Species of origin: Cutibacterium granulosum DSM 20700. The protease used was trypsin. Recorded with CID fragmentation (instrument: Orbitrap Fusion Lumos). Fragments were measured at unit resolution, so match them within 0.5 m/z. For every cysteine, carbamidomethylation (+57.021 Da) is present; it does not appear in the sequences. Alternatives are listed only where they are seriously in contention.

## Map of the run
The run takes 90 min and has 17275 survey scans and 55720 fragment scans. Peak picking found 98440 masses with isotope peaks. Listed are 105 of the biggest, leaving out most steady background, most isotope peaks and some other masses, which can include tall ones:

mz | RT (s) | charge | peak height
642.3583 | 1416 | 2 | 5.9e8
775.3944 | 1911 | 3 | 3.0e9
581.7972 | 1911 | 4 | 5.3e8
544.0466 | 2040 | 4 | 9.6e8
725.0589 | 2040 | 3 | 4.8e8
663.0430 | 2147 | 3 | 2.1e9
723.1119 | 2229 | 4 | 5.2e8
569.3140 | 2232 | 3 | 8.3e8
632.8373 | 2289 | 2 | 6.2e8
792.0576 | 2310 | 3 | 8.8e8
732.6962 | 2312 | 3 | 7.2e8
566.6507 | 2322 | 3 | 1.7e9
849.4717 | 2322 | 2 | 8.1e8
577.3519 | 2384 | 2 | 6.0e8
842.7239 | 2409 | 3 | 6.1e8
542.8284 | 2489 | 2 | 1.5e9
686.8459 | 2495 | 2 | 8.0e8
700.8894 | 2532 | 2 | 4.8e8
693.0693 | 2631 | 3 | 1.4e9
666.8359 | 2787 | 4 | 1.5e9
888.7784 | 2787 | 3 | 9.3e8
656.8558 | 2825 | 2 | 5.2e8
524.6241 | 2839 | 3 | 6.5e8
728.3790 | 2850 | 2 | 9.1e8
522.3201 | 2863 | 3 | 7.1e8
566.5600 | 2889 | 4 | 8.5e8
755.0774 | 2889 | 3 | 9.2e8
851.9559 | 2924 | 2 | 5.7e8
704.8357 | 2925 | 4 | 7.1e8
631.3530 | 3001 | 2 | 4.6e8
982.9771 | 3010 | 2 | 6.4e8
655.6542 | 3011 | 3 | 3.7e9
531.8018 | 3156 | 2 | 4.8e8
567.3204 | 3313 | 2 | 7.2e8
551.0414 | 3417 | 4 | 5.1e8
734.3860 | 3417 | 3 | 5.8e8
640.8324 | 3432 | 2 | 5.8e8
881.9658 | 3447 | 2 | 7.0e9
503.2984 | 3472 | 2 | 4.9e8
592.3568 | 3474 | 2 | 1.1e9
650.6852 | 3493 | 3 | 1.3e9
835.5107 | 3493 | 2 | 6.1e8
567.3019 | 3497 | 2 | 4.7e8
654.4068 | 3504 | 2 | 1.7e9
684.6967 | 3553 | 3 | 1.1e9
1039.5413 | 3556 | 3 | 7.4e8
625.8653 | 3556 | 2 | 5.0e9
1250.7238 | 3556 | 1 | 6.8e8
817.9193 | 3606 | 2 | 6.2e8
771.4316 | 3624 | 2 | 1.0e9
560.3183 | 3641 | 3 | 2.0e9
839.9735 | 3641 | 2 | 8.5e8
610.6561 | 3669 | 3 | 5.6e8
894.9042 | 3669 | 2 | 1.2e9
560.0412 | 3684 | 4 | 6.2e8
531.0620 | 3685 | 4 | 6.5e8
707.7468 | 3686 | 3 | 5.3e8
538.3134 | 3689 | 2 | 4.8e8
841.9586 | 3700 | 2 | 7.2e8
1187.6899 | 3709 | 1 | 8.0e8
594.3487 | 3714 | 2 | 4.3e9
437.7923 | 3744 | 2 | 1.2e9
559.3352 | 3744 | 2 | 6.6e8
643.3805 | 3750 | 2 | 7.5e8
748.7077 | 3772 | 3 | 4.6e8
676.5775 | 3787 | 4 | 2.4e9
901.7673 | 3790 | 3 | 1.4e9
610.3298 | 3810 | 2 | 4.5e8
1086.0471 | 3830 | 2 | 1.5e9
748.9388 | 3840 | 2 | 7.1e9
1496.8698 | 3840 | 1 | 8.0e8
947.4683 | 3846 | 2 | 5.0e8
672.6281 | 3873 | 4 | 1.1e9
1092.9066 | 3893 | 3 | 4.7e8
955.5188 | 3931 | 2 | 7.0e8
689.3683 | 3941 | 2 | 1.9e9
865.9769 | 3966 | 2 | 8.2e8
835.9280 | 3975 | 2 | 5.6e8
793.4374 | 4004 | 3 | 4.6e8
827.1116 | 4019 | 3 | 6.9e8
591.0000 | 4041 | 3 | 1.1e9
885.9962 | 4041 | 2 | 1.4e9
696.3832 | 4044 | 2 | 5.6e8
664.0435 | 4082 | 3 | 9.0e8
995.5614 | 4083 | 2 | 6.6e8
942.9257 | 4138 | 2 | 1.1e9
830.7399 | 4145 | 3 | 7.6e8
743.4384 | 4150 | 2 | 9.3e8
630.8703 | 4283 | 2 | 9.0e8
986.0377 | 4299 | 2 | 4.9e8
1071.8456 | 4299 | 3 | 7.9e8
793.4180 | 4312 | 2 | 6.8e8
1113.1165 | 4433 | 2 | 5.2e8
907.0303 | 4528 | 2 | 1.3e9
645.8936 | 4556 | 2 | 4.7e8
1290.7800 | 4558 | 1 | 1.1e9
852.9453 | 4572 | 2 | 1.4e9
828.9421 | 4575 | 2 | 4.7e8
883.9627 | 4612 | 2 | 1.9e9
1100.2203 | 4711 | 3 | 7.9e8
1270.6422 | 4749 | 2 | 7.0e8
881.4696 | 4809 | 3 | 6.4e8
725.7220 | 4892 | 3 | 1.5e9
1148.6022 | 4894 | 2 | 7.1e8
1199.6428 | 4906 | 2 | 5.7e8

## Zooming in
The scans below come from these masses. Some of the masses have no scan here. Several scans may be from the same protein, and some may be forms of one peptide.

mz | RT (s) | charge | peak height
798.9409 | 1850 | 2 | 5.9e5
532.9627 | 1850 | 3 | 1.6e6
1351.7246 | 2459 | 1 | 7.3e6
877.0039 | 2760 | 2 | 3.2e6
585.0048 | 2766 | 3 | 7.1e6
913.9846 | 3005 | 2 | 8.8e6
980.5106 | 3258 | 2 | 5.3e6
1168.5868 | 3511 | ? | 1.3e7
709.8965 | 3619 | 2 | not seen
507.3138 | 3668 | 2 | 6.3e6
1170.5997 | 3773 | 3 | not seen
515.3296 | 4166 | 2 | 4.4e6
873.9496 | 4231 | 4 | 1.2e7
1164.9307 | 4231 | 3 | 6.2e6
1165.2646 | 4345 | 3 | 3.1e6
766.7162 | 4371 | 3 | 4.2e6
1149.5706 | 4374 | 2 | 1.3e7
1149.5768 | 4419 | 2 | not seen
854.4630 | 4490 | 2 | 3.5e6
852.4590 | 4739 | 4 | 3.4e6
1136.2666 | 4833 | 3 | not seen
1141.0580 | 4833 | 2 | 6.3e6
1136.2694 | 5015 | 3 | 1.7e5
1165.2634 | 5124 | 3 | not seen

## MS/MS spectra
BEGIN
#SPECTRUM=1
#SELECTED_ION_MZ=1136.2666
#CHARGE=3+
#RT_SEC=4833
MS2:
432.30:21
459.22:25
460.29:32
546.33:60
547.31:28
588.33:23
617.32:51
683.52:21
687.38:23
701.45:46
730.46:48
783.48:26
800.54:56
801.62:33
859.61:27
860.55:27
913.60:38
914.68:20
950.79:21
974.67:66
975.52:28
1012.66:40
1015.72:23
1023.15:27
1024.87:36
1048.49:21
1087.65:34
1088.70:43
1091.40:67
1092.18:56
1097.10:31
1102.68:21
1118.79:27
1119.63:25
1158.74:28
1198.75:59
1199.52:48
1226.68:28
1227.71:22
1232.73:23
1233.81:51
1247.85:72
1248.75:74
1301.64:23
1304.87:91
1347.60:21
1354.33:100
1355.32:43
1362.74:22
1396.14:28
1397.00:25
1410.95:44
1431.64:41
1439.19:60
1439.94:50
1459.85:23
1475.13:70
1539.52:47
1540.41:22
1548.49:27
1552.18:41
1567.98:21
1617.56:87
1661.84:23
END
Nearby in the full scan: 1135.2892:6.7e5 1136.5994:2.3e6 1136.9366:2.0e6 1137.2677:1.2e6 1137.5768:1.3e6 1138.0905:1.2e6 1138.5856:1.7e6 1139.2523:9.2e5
Peak annotations: y4 at 459.22, y5 at 546.33, y6 at 617.32, y7 at 730.46, y8 at 859.61, y10 at 1087.65, y11 at 1158.74, y14 at 1459.85, y16 at 1661.84, y21²⁺ at 1091.40, y24²⁺ at 1247.85, y28²⁺ at 1439.19, b5 at 460.29, b7 at 588.33, b8 at 701.45, b9 at 800.54, b10 at 913.60, b11 at 1012.66, b13 at 1226.68, b28²⁺ at 1396.14, b29²⁺ at 1431.64, b30²⁺ at 1475.13, b8-H2O at 683.52, b9-NH3 at 783.48, a5 at 432.30, b20²⁺ or y9 at 974.67, y5 M+1 at 547.31, b9 M+1 at 801.62, b10 M+1 at 914.68, b13 M+1 at 1227.71
Hits:
1. LAGAFAGIVLVDVPADHVSDLSTALDELASQGVR: 0.99

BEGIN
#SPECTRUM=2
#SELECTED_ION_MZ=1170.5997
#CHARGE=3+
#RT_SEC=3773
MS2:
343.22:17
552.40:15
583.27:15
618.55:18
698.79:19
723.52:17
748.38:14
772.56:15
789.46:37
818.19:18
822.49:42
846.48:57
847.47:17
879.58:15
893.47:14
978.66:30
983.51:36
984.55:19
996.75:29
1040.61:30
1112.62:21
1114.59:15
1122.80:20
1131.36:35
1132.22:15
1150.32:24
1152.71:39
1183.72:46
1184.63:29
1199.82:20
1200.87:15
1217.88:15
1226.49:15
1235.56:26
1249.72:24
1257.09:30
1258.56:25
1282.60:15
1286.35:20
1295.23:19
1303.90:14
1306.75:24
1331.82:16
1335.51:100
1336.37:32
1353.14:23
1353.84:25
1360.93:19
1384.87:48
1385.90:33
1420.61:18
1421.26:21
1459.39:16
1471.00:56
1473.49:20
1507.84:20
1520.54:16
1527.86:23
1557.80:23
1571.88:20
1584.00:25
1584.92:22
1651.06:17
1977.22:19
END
Peak annotations: y7 at 789.46, y8 at 846.48, y9 at 983.51, y10 at 1112.62, y11 at 1183.72, y12 at 1282.60, y15 at 1571.88, y22²⁺ at 1131.36, y23²⁺ at 1199.82, y24²⁺ at 1257.09, y25²⁺ at 1306.75, y26²⁺ at 1335.51, y27²⁺ at 1384.87, y28²⁺ at 1420.61, y29²⁺ at 1471.00, y31²⁺ at 1584.00, b3 at 343.22, b10 at 996.75, b27²⁺ at 1360.93, b5-NH3 at 552.40, b7-H2O at 723.52, b8-H2O at 822.49, b9-H2O at 879.58, b10-H2O at 978.66, y8 M+1 at 847.47, y9 M+1 at 984.55, y11 M+1 at 1184.63
Hits:
1. TQLLLTAVGVDHPGFVAAM(+15.99)STTVAEHGGNWLGSR at M+1: 0.98

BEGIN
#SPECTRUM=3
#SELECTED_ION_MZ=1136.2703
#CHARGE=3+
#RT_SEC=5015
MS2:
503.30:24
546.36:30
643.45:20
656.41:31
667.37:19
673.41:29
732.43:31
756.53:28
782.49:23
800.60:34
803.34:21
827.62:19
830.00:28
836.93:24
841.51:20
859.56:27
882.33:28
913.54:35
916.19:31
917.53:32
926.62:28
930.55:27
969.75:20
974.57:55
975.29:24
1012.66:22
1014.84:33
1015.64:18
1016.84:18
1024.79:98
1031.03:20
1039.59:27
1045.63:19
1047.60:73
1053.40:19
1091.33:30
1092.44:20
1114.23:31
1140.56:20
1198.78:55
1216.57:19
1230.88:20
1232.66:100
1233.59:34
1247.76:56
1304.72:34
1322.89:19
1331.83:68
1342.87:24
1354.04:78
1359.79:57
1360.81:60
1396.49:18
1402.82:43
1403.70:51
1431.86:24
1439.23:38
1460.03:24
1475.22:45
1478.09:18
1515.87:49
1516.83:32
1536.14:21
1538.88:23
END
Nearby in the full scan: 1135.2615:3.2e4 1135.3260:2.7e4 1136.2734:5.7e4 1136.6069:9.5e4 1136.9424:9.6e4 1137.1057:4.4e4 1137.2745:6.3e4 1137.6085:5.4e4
The same precursor as scan 1, but 3 min later. The peaks in common include that scan's b11, b30²⁺, y5, y8, y14, y21²⁺, y24²⁺ and y28²⁺.
Peak annotations: y5 at 546.36, y8 at 859.56, y9 at 974.57, y14 at 1460.03, y21²⁺ at 1091.33, y24²⁺ at 1247.76, y26²⁺ at 1354.04, y28²⁺ at 1439.23, b9 at 800.60, b10 at 913.54, b11 at 1012.66, b21²⁺ at 1031.03, b30²⁺ at 1475.22, y8-H2O at 841.51, b9-H2O at 782.49, a6 at 503.30, y22²⁺ or y11-H2O at 1140.56, b31²⁺ or y30-H2O²⁺ at 1538.88
Hits:
1. LAGAFAGIVLVDVPADHVSDLSTALDELASQGVR: 0.90

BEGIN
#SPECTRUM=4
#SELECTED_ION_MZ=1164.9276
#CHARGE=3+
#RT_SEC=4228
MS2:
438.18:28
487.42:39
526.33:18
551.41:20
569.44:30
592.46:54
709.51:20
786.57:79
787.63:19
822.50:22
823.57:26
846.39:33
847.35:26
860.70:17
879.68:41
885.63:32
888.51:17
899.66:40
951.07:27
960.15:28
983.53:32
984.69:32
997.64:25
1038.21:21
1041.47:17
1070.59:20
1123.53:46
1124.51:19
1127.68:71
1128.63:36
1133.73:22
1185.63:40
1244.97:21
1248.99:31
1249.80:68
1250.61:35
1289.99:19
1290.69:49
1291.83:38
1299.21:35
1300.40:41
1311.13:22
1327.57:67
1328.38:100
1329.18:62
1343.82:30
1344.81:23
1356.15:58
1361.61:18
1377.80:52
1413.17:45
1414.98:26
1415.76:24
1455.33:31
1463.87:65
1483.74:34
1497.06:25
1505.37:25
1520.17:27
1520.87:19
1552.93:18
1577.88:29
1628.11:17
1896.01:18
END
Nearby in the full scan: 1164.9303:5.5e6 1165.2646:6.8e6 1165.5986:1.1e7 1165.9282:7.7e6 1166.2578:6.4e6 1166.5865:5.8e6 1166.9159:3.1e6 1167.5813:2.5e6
Peak annotations: y8 at 846.39, y9 at 983.53, y15²⁺ at 786.57, y22²⁺ at 1123.53, y24²⁺ at 1248.99, y26²⁺ at 1327.57, b5 at 569.44, b17²⁺ at 860.70, b4-H2O at 438.18, b5-H2O at 551.41, b8-H2O at 822.50, b8-NH3 at 823.57, b27-H2O²⁺ at 1343.82
Hits:
1. TQLLLTAVGVDHPGFVAAMSTTVAEHGGNWLGSR: 0.60

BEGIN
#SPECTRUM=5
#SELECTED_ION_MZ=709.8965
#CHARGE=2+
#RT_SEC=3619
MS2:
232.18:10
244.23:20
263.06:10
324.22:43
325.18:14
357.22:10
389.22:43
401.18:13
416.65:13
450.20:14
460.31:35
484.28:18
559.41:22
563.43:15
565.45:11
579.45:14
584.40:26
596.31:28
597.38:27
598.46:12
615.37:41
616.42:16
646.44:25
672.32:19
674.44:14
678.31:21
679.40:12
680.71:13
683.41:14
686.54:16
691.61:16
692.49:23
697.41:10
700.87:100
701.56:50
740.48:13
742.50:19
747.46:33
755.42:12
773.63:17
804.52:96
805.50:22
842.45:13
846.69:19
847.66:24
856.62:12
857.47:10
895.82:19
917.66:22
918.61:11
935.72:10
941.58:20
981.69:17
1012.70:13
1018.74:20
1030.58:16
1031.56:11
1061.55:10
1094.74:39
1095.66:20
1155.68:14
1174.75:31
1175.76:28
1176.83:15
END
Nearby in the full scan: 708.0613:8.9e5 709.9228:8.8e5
Peak annotations: y3 at 389.22, y4 at 460.31, y5 at 559.41, y6 at 646.44, y7 at 747.46, y8 at 804.52, y9 at 917.66, y10 at 1018.74, b4 at 401.18, b6 at 615.37, b7 at 672.32, b11 at 1030.58, b5-H2O at 484.28, b8-H2O at 755.42, b9-H2O at 842.45, b10-H2O at 941.58, p-H2O²⁺ at 700.87, b6 M+1 at 616.42, y8 M+1 at 805.50, y9 M+1 at 918.61, b11 M+1 at 1031.56
Hits:
1. DIATTLGTSVATIR: 0.99

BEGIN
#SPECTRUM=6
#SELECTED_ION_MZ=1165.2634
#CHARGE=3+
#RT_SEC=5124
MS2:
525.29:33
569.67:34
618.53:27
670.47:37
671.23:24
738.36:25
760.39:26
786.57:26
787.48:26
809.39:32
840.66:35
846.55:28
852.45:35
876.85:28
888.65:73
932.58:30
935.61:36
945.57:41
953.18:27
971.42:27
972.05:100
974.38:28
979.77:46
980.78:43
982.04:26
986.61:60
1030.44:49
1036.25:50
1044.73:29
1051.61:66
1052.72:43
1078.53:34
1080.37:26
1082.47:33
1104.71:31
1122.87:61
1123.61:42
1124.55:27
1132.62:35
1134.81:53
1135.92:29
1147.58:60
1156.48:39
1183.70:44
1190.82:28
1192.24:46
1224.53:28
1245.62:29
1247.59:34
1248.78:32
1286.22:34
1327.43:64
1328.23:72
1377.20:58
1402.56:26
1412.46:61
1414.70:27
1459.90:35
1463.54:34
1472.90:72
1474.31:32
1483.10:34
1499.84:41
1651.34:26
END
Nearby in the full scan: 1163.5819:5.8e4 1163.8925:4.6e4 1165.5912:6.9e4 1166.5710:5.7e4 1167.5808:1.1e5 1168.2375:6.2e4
Peak annotations: y5 at 618.53, y22²⁺ at 1123.61, y23²⁺ at 1192.24, y26²⁺ at 1327.43, y27²⁺ at 1377.20, y29²⁺ at 1463.54, b6 at 670.47, b8 at 840.66, b14 at 1402.56, b32³⁺ at 1078.53, b33-H2O²⁺ at 1651.34
Hits:
1. TQLLLTAVGVDHPGFVAAMSTTVAEHGGN(+0.98)WLGSR: 0.55
2. TQLLLTAVGVDHPGFVAAMSTTVAEHGGNWLGSR at M+1: 0.30
Deamidation and a 13C precursor both add about 1 Da.

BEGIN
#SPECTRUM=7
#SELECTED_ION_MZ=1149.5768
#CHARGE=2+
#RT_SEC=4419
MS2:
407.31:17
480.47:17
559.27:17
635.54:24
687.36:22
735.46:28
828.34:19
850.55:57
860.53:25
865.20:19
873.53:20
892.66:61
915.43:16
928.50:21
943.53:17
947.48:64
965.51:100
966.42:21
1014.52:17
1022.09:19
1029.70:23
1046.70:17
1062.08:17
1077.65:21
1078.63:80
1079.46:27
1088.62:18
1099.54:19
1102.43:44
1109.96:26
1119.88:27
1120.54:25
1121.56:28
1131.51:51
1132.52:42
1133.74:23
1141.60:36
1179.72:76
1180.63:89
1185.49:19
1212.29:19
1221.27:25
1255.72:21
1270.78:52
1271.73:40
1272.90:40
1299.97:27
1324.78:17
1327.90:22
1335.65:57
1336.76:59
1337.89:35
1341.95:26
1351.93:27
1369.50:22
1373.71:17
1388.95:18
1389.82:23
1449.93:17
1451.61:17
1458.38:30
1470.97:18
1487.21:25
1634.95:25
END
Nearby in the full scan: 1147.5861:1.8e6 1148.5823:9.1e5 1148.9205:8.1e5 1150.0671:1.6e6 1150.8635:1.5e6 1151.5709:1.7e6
Peak annotations: y7 at 850.55, y8 at 965.51, y9 at 1078.63, y10 at 1179.72, y12 at 1335.65, y15 at 1634.95, y6 or b7 at 735.46, y8 M+1 at 966.42, y9 M+1 at 1079.46, y12 M+1 at 1336.76
Hits:
1. QVTSTFADLGVTIDDMQTSLR: 0.90

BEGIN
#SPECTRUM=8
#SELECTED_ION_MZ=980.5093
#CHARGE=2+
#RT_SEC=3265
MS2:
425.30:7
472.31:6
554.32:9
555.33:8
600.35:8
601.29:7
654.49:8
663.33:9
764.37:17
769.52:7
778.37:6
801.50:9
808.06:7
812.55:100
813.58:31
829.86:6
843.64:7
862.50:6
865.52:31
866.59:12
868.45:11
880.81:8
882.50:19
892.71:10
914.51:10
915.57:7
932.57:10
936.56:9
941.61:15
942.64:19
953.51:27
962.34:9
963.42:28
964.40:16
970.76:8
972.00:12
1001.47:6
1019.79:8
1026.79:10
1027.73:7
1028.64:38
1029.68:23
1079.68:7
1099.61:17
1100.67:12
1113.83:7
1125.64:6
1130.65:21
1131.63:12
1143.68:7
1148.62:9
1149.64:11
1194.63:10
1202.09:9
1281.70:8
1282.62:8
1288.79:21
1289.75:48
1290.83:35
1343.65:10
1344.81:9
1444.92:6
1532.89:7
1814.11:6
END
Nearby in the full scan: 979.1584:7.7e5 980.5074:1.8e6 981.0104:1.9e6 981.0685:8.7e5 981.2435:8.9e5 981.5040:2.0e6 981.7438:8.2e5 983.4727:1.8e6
Peak annotations: y4 at 472.31, y7 at 812.55, y8 at 941.61, y9 at 1028.64, y10 at 1099.61, y12 at 1343.65, y13 at 1444.92, b9 at 932.57, b11 at 1148.62, b17 at 1814.11, y15-H2O²⁺ at 808.06, b8-H2O at 843.64, b9-H2O at 914.51, b10-H2O at 1001.47, b11-H2O at 1130.65, y7 M+1 at 813.58, b9-H2O M+1 at 915.57, y9 M+1 at 1029.68, y10 M+1 at 1100.67, b11-H2O M+1 at 1131.63, y12 M+1 at 1344.81
Hits:
1. ITITSTDEASEPDQLVLK: 0.99

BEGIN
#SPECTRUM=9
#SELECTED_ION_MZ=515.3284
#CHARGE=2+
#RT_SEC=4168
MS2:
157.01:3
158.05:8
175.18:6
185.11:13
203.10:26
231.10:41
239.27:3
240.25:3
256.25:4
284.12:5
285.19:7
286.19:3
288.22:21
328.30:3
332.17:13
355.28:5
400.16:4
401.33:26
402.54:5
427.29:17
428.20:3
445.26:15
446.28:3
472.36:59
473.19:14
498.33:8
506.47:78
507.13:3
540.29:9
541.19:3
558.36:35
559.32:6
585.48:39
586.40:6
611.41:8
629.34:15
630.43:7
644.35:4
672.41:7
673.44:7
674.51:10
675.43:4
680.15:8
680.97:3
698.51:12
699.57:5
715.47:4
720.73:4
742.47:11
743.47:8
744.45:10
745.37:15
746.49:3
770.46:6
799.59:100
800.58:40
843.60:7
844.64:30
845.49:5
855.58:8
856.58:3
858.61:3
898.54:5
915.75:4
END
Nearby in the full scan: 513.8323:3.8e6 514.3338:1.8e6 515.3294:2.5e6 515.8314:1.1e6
Peak annotations: y1 at 175.18, y2 at 288.22, y3 at 401.33, y4 at 472.36, y5 at 585.48, y6 at 698.51, y7 at 799.59, y8 at 898.54, b2 at 231.10, b3 at 332.17, b4 at 445.26, b5 at 558.36, b6 at 629.34, b7 at 742.47, b8 at 855.58, b4-H2O at 427.29, b5-H2O at 540.29, b6-H2O at 611.41, a2 at 203.10, p-H2O²⁺ at 506.47, b4-H2O M+1 at 428.20, b4 M+1 at 446.28, y4 M+1 at 473.19, b5-H2O M+1 at 541.19, b5 M+1 at 559.32, y5 M+1 at 586.40, b6 M+1 at 630.43, y6 M+1 at 699.57, y7 M+1 at 800.58, b8 M+1 at 856.58
Hits:
1. MVTLLAILR: 0.99

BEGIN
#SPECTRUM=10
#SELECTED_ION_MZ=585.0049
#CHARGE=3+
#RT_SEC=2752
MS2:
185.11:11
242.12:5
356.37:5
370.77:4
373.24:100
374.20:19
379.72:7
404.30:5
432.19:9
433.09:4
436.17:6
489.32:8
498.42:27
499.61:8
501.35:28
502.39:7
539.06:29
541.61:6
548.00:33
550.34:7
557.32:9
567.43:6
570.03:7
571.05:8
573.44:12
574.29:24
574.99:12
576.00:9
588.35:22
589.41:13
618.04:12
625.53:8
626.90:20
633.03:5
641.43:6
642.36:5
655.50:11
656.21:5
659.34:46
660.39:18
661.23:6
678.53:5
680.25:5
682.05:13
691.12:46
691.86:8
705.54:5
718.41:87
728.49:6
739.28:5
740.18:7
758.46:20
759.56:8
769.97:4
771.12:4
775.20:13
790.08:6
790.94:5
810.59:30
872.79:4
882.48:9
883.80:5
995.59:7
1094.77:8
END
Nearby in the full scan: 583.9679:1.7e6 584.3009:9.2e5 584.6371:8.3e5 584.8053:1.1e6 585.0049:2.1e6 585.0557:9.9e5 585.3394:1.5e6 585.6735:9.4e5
Peak annotations: y3 at 373.24, y4 at 501.35, y5 at 588.35, y6 at 659.34, y7 at 758.46, y7²⁺ at 379.72, b8 at 882.48, b9 at 995.59, b9²⁺ at 498.42, b10 at 1094.77, b10²⁺ at 548.00, b12²⁺ at 626.90, b13²⁺ at 691.12, b15²⁺ at 790.08, y6-H2O at 641.43, b10-H2O²⁺ at 539.06, b11-H2O²⁺ at 574.29, b12-H2O²⁺ at 618.04, b13-H2O²⁺ at 682.05, y3 M+1 at 374.20, y4 M+1 at 502.39, y6 M+1 at 660.39, y7 M+1 at 759.56
Hits:
1. ELSRPLSVLVASQPTR: 0.99

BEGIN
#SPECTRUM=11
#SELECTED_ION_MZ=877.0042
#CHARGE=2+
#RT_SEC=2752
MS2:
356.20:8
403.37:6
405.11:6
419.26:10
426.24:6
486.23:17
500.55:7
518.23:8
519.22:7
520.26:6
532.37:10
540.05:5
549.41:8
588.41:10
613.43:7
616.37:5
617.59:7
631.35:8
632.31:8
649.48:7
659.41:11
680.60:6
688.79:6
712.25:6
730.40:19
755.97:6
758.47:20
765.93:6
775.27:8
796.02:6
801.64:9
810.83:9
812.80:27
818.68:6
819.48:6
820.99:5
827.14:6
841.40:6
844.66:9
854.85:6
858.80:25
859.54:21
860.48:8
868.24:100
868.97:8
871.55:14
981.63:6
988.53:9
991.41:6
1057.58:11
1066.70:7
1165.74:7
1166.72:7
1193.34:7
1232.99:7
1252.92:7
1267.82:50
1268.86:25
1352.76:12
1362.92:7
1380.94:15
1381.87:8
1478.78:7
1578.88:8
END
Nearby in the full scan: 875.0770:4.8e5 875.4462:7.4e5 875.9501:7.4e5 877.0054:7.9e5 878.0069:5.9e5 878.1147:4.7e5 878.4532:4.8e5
Same neutral mass as scan 10, in a different charge state and at about the same time. The peaks in common include that scan's y5, y6 and y7.
Peak annotations: y5 at 588.41, y6 at 659.41, y7 at 758.47, y8 at 871.55, y10 at 1057.58, y12 at 1267.82, y14²⁺ at 755.97, y15²⁺ at 812.80, b4 at 486.23, b11 at 1165.74, b12 at 1252.92, b13 at 1380.94, b15 at 1578.88, y3-NH3 at 356.20, b13-H2O at 1362.92, a10 at 1066.70, p-H2O²⁺ at 868.24, y12 M+1 at 1268.86, b13 M+1 at 1381.87
Hits:
1. ELSRPLSVLVASQPTR: 0.99

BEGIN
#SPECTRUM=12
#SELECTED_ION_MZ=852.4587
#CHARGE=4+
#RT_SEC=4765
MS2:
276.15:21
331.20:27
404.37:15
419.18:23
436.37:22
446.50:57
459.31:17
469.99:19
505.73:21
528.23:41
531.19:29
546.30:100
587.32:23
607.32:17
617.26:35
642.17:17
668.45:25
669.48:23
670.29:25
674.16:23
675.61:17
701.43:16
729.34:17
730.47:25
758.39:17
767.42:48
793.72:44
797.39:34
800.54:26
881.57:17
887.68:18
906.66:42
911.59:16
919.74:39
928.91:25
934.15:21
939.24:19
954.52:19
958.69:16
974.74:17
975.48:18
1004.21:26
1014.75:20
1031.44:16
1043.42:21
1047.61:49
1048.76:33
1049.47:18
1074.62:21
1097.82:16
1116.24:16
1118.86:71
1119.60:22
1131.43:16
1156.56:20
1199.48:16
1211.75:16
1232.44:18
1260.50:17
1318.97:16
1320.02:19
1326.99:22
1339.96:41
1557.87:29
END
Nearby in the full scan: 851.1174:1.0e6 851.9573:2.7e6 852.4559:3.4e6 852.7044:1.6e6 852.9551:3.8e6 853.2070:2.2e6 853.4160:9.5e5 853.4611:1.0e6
Same neutral mass as scan 3, in a different charge state, but 4 min earlier. The peaks in common include that scan's b9, b21²⁺ and y5.
Peak annotations: y3 at 331.20, y4 at 459.31, y5 at 546.30, y6 at 617.26, y7 at 730.47, b6 at 531.19, b8 at 701.43, b9 at 800.54, b21²⁺ at 1031.44, b22²⁺ at 1074.62, b23-H2O²⁺ at 1116.24, b20²⁺ or y9 at 974.74
Hits:
1. LAGAFAGIVLVDVPADHVSDLSTALDELASQGVR: 0.90

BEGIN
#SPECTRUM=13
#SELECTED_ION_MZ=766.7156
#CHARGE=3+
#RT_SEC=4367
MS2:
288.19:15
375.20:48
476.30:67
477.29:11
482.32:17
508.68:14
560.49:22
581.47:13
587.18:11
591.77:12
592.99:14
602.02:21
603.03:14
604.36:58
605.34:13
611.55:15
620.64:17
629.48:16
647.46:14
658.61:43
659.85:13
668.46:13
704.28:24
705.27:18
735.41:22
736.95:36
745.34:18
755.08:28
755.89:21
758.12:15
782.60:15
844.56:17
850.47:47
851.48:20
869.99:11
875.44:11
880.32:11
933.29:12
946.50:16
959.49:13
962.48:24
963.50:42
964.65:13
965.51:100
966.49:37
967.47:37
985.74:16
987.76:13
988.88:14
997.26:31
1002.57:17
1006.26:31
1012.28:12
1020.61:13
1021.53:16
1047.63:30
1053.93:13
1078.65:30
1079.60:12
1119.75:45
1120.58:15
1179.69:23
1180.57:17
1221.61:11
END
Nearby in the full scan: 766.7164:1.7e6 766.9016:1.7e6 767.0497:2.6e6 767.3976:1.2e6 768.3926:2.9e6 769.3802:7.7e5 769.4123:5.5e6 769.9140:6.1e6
The same neutral mass as scan 7, at another charge. Recurring here: scan 7's y8, y9 and y10.
Peak annotations: y2 at 288.19, y3 at 375.20, y4 at 476.30, y5 at 604.36, y8 at 965.51, y9 at 1078.65, y10 at 1179.69, y12²⁺ at 668.46, y18²⁺ at 985.74, b9 at 963.50, b10 at 1020.61, b11 at 1119.75, b11²⁺ at 560.49, b18²⁺ at 962.48, b19²⁺ at 1006.26, b9-NH3 at 946.50, b10-H2O at 1002.57, b12-H2O²⁺ at 602.02, b13-H2O²⁺ at 658.61, b19-H2O²⁺ at 997.26, y6 or b7 at 735.41, y14²⁺ or b15²⁺ at 782.60, y7 or b8 at 850.47, y4 M+1 at 477.29, y5 M+1 at 605.34, b9 M+1 at 964.65, y8 M+1 at 966.49, y9 M+1 at 1079.60, b11 M+1 at 1120.58, y10 M+1 at 1180.57
Hits:
1. QVTSTFADLGVTIDDMQTSLR: 0.99

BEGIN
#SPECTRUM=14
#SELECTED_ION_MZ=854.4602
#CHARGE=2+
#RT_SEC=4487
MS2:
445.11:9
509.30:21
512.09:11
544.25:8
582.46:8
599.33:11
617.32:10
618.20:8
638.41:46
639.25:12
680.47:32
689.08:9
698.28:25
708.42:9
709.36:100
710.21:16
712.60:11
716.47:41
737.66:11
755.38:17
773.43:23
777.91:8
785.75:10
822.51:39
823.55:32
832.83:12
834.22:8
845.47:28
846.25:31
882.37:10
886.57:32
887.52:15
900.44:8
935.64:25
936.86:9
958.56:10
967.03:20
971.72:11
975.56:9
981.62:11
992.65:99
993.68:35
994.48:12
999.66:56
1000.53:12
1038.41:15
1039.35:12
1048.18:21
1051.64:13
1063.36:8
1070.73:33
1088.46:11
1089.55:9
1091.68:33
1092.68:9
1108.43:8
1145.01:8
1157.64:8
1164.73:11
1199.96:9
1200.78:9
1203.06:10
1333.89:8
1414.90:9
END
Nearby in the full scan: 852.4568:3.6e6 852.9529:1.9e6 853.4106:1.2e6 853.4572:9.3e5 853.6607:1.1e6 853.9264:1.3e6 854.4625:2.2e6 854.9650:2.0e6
Peak annotations: y4 at 509.30, y5 at 638.41, y6 at 709.36, y7 at 822.51, y8 at 935.64, y9 at 992.65, y10 at 1091.68, y12 at 1333.89, b6 at 617.32, b7 at 716.47, b8 at 773.43, b9 at 886.57, b10 at 999.66, b11 at 1070.73, b14 at 1414.90, y9-NH3 at 975.56, b6-H2O at 599.33, b8-H2O at 755.38, b10-H2O at 981.62, p-H2O²⁺ at 845.47, y5 M+1 at 639.25, y6 M+1 at 710.21, b9 M+1 at 887.52, y9 M+1 at 993.68, b10 M+1 at 1000.53, y10 M+1 at 1092.68
Hits:
1. SSSLELVGLLAENTFK: 0.99

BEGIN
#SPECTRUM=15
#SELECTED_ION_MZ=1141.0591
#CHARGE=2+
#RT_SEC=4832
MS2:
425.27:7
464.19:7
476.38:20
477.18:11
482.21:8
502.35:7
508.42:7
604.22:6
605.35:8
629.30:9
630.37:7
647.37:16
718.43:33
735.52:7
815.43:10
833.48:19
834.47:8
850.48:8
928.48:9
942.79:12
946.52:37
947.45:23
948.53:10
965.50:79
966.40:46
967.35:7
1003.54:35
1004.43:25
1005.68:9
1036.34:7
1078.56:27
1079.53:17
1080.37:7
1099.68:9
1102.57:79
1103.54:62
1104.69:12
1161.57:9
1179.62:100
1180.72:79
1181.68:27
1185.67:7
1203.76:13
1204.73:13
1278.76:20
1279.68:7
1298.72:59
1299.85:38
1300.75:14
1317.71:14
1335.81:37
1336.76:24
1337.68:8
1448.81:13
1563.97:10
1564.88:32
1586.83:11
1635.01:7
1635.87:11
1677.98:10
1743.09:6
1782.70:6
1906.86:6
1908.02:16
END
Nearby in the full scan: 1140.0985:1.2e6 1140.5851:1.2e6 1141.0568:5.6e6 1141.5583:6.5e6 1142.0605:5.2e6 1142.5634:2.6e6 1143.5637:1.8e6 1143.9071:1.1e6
Relative to scan 13, the neutral mass is about 17.02 Da lighter. The peaks in common include scan 13's y4, y8, y9 and y10. Moved by the same mass: that scan's b9 to 946.52, b10 to 1003.54, b11 to 1102.57.
Peak annotations: y4 at 476.38, y6 at 735.52, y7 at 850.48, y8 at 965.50, y9 at 1078.56, y10 at 1179.62, y11 at 1278.76, y12 at 1335.81, y13 at 1448.81, y14 at 1563.97, y15 at 1635.01, y19²⁺ at 1036.34, b6 at 647.37, b7 at 718.43, b8 at 833.48, b9 at 946.52, b10 at 1003.54, b11 at 1102.57, b12 at 1203.76, b16 at 1677.98, b18 at 1906.86, y10-H2O at 1161.57, y12-H2O at 1317.71, b5-H2O at 482.21, b6-H2O at 629.30, b8-H2O at 815.43, b9-H2O at 928.48, b12-H2O at 1185.67, b13-H2O at 1298.72, b8 M+1 at 834.47, y8 M+1 at 966.40, b10 M+1 at 1004.43, y9 M+1 at 1079.53, b11 M+1 at 1103.54, y10 M+1 at 1180.72, y11 M+1 at 1279.68, b13-H2O M+1 at 1299.85, y12 M+1 at 1336.76
Hits:
1. (-17.03)-QVTSTFADLGVTIDDMQTSLR: 0.99

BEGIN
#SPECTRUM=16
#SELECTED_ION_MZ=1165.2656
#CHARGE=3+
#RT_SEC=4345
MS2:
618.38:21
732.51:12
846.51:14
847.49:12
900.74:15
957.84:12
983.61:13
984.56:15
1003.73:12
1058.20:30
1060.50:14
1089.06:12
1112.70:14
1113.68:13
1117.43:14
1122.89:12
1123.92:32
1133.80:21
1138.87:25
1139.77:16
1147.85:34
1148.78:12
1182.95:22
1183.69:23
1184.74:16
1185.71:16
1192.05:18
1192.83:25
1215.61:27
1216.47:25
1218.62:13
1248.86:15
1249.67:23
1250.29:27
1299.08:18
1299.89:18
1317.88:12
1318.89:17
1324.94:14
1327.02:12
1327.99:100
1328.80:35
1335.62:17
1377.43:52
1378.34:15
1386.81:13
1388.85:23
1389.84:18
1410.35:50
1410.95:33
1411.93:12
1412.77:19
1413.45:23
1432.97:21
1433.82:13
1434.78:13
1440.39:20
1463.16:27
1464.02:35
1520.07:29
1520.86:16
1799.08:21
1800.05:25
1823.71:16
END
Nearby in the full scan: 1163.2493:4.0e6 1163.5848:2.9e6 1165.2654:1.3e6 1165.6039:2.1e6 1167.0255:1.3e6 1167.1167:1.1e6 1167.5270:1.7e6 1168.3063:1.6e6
Peak annotations: y5 at 618.38, y9 at 984.56, y22²⁺ at 1123.92, y23²⁺ at 1192.05, y24²⁺ at 1249.67, y25²⁺ at 1299.08, y26²⁺ at 1327.99, y27²⁺ at 1377.43, y28²⁺ at 1412.77, y29²⁺ at 1463.16, y30²⁺ at 1520.07, y32³⁺ at 1089.06, b12 at 1248.86
Hits:
1. TQLLLTAVGVDHPGFVAAMSTTVAEHGGN(+0.98)WLGSR: 0.60

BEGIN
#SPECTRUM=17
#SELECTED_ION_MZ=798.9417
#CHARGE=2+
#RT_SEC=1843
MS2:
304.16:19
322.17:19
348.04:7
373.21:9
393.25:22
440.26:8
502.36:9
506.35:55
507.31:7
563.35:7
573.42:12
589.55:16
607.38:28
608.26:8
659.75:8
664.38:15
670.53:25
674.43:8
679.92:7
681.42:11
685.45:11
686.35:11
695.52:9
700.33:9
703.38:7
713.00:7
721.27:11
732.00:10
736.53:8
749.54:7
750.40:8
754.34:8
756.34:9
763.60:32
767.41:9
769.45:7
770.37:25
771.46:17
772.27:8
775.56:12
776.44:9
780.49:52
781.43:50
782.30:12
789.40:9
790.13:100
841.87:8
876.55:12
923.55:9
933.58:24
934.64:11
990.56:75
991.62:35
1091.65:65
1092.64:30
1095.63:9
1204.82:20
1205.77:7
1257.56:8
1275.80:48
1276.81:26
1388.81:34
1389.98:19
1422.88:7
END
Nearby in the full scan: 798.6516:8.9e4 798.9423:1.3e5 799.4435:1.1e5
Peak annotations: y3 at 373.21, y4 at 502.36, y5 at 573.42, y6 at 674.43, y7 at 775.56, y8 at 876.55, y9 at 933.58, y10 at 990.56, y11 at 1091.65, y12 at 1204.82, y13 at 1275.80, y14 at 1388.81, b3 at 322.17, b4 at 393.25, b5 at 506.35, b6 at 607.38, b7 at 664.38, b10 at 923.55, b12 at 1095.63, b15 at 1422.88, b3-H2O at 304.16, b8-H2O at 703.38, p-H2O²⁺ at 790.13, b5 M+1 at 507.31, b6 M+1 at 608.26, y9 M+1 at 934.64, y10 M+1 at 991.62, y11 M+1 at 1092.64, y12 M+1 at 1205.77, y13 M+1 at 1276.81, y14 M+1 at 1389.98
Hits:
1. HAIALTGGTTTAEVVR: 0.99

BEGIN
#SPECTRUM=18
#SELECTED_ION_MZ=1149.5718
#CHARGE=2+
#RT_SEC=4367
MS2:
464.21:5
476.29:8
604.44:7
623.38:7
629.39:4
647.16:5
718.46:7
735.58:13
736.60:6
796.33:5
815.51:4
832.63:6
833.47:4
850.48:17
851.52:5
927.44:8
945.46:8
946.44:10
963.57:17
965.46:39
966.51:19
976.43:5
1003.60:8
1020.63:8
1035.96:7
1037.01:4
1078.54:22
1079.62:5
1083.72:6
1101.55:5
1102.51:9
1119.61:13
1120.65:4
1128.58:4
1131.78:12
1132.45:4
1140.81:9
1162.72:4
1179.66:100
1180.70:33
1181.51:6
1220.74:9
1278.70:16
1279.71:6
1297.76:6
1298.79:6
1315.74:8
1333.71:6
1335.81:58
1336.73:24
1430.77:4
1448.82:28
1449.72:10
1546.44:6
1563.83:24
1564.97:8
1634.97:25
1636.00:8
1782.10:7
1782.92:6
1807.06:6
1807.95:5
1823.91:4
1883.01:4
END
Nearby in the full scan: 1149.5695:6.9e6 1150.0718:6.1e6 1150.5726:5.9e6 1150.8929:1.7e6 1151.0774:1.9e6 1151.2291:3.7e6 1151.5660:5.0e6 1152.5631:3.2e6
Same neutral mass as scan 13, in a different charge state and at about the same time. Recurring here: scan 13's b9, b10, b11, y4, y5, y8, y9 and y10.
Peak annotations: y4 at 476.29, y5 at 604.44, y8 at 965.46, y9 at 1078.54, y10 at 1179.66, y11 at 1278.70, y12 at 1335.81, y15 at 1634.97, y16 at 1782.10, y17 at 1883.01, b9 at 963.57, b10 at 1020.63, b11 at 1119.61, b12 at 1220.74, b13 at 1333.71, y10-NH3 at 1162.72, b9-H2O at 945.46, b9-NH3 at 946.44, b10-NH3 at 1003.60, b11-H2O at 1101.55, b13-H2O at 1315.74, y6 or b7 at 735.58, b8 or y7 at 850.48, y13 or b14 at 1448.82, y14 or b15 at 1563.83, p-H2O²⁺ at 1140.81, y8 M+1 at 966.51, y9 M+1 at 1079.62, b11 M+1 at 1120.65, y10 M+1 at 1180.70, y11 M+1 at 1279.71, y12 M+1 at 1336.73, y15 M+1 at 1636.00, y16 M+1 at 1782.92
Hits:
1. QVTSTFADLGVTIDDMQTSLR: 0.99

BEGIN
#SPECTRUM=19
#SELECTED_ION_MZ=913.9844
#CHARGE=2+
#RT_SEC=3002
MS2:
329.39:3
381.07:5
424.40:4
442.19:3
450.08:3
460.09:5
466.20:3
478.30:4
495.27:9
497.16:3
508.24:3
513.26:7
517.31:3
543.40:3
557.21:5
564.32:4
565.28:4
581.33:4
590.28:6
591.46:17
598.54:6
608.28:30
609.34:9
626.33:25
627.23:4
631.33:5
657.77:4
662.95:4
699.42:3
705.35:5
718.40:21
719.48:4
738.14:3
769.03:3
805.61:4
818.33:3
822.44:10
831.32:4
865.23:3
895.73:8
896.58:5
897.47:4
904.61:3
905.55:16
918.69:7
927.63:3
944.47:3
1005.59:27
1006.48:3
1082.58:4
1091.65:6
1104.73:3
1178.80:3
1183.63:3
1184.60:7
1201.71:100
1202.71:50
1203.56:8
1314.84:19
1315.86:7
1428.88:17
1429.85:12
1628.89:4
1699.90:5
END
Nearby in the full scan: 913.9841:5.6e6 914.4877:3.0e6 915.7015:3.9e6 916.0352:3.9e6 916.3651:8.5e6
Peak annotations: y4 at 517.31, y6 at 631.33, y7 at 718.40, y8 at 831.32, y9 at 918.69, y10 at 1005.59, y11 at 1104.73, y12 at 1201.71, y13 at 1314.84, y14 at 1428.88, y16 at 1628.89, b5 at 513.26, b6 at 626.33, b8 at 822.44, y12-H2O at 1183.63, y12-NH3 at 1184.60, b5-H2O at 495.27, b6-H2O at 608.28, b7-H2O at 705.35, b8-NH3 at 805.61, b11-H2O at 1091.65, b12-H2O at 1178.80, a6 at 598.54, b6 M+1 at 627.23, y7 M+1 at 719.48, y10 M+1 at 1006.48, y12 M+1 at 1202.71, y13 M+1 at 1315.86, y14 M+1 at 1429.85
Hits:
1. TPSINLPVSSLSGGNQQK: 0.99

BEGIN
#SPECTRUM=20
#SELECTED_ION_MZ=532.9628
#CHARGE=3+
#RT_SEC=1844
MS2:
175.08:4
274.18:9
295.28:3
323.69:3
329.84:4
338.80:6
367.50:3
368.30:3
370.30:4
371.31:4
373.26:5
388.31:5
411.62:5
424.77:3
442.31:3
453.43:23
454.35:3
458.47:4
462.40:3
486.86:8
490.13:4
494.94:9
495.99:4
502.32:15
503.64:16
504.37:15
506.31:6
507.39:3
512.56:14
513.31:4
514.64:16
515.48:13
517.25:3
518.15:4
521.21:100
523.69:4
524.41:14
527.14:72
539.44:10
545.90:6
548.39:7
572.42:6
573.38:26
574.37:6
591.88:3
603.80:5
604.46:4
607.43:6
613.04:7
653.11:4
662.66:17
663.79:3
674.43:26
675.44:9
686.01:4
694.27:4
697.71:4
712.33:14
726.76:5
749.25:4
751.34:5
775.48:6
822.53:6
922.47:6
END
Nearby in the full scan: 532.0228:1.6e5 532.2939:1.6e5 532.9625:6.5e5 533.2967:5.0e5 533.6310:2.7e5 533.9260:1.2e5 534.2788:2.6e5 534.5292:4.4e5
Same neutral mass as scan 17, at another charge and at about the same time. Shared peaks include that scan's b5, b6, y3, y4, y5, y6 and y7.
Peak annotations: y1 at 175.08, y2 at 274.18, y3 at 373.26, y4 at 502.32, y5 at 573.38, y6 at 674.43, y7 at 775.48, b5 at 506.31, b6 at 607.43, b9 at 822.53, b10²⁺ at 462.40, b11²⁺ at 512.56, b12²⁺ at 548.39, b13²⁺ at 613.04, b14²⁺ at 662.66, b15²⁺ at 712.33, y10-H2O²⁺ at 486.86, b10-H2O²⁺ at 453.43, b12-H2O²⁺ at 539.44, p-H2O³⁺ at 527.14, y5 M+1 at 574.37, y6 M+1 at 675.44
Hits:
1. HAIALTGGTTTAEVVR: 0.99

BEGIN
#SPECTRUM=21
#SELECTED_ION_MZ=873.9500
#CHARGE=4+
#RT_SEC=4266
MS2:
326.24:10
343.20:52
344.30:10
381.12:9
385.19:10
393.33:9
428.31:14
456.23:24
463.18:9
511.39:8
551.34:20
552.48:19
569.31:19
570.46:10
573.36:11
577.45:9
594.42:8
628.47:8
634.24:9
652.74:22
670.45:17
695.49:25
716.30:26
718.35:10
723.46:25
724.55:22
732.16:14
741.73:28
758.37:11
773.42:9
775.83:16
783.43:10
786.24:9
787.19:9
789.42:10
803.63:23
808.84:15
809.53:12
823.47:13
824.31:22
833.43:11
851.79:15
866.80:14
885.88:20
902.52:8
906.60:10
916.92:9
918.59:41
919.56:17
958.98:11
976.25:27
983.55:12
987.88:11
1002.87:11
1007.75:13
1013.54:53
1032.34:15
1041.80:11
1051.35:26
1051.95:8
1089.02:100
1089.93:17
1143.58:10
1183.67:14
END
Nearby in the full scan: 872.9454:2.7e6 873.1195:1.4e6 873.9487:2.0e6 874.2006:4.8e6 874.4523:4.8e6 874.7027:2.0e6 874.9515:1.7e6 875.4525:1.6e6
Peak annotations: y7 at 789.42, y9 at 983.55, y11 at 1183.67, y27³⁺ at 918.59, y30³⁺ at 1013.54, y32³⁺ at 1089.02, b3 at 343.20, b4 at 456.23, b5 at 569.31, b6 at 670.45, b5-H2O at 551.34, b7-H2O at 723.46, b8-NH3 at 823.47
Hits:
1. TQLLLTAVGVDHPGFVAAMSTTVAEHGGNWLGSR: 0.99

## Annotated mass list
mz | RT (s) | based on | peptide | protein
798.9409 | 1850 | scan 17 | HAIALTGGTTTAEVVR | Alkaline phosphatase (A0A9X5LU74)
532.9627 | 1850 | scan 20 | HAIALTGGTTTAEVVR | Alkaline phosphatase (A0A9X5LU74)
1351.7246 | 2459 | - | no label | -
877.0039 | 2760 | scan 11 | ELSRPLSVLVASQPTR | ABC transporter ATP-binding protein (U1GAL2)
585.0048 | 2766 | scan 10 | ELSRPLSVLVASQPTR | ABC transporter ATP-binding protein (U1GAL2)
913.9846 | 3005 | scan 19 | TPSINLPVSSLSGGNQQK | ABC transporter ATP-binding protein (U1GAL2)
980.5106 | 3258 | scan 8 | ITITSTDEASEPDQLVLK | ACT domain-containing protein (U1GBQ5)
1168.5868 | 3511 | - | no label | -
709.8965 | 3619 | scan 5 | DIATTLGTSVATIR | Alkaline phosphatase (A0A9X5LU74)
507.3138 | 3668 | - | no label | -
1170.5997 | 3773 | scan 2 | TQLLLTAVGVDHPGFVAAM(+15.99)STTVAEHGGNWLGSR at M+1 | ACT domain-containing protein (U1GBQ5)
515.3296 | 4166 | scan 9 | MVTLLAILR | Alkaline phosphatase (A0A9X5LU74)
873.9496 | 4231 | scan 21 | TQLLLTAVGVDHPGFVAAMSTTVAEHGGNWLGSR | ACT domain-containing protein (U1GBQ5)
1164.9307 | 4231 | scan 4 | TQLLLTAVGVDHPGFVAAMSTTVAEHGGNWLGSR (uncertain) | ACT domain-containing protein (U1GBQ5), if the peptide is right
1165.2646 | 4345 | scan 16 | TQLLLTAVGVDHPGFVAAMSTTVAEHGGN(+0.98)WLGSR (uncertain) | ACT domain-containing protein (U1GBQ5), if the peptide is right
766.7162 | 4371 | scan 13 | QVTSTFADLGVTIDDMQTSLR | ACT domain-containing protein (U1GBQ5)
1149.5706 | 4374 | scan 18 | QVTSTFADLGVTIDDMQTSLR | ACT domain-containing protein (U1GBQ5)
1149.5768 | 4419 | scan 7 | QVTSTFADLGVTIDDMQTSLR | ACT domain-containing protein (U1GBQ5)
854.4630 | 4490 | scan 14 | SSSLELVGLLAENTFK | Alkaline phosphatase (A0A9X5LU74)
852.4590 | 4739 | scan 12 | LAGAFAGIVLVDVPADHVSDLSTALDELASQGVR | ACT domain-containing protein (U1GBQ5)
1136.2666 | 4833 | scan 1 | LAGAFAGIVLVDVPADHVSDLSTALDELASQGVR | ACT domain-containing protein (U1GBQ5)
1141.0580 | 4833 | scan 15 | (-17.03)-QVTSTFADLGVTIDDMQTSLR | ACT domain-containing protein (U1GBQ5)
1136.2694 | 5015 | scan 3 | LAGAFAGIVLVDVPADHVSDLSTALDELASQGVR | ACT domain-containing protein (U1GBQ5)
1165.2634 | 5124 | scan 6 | TQLLLTAVGVDHPGFVAAMSTTVAEHGGN(+0.98)WLGSR (uncertain) | ACT domain-containing protein (U1GBQ5)

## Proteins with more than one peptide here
- Scans 1, 2, 3, 6, 7, 8, 12, 13, 15, 18 and 21: 4 peptides of ACT domain-containing protein (H641_07772, U1GBQ5). These scans cover residues 2-35, 39-90 and 104-124 of its 172 residues. Scans 4 and 16 may belong here too.
- Scans 5, 9, 14, 17 and 20: 4 peptides of Alkaline phosphatase (L860_07865, A0A9X5LU74). These scans cover residues 1-9, 18-31, 88-103 and 141-156 of its 261 residues.
- Scans 10, 11 and 19: 2 peptides of ABC transporter ATP-binding protein (H641_08692, U1GAL2). These scans cover residues 409-426 and 432-447 of its 557 residues.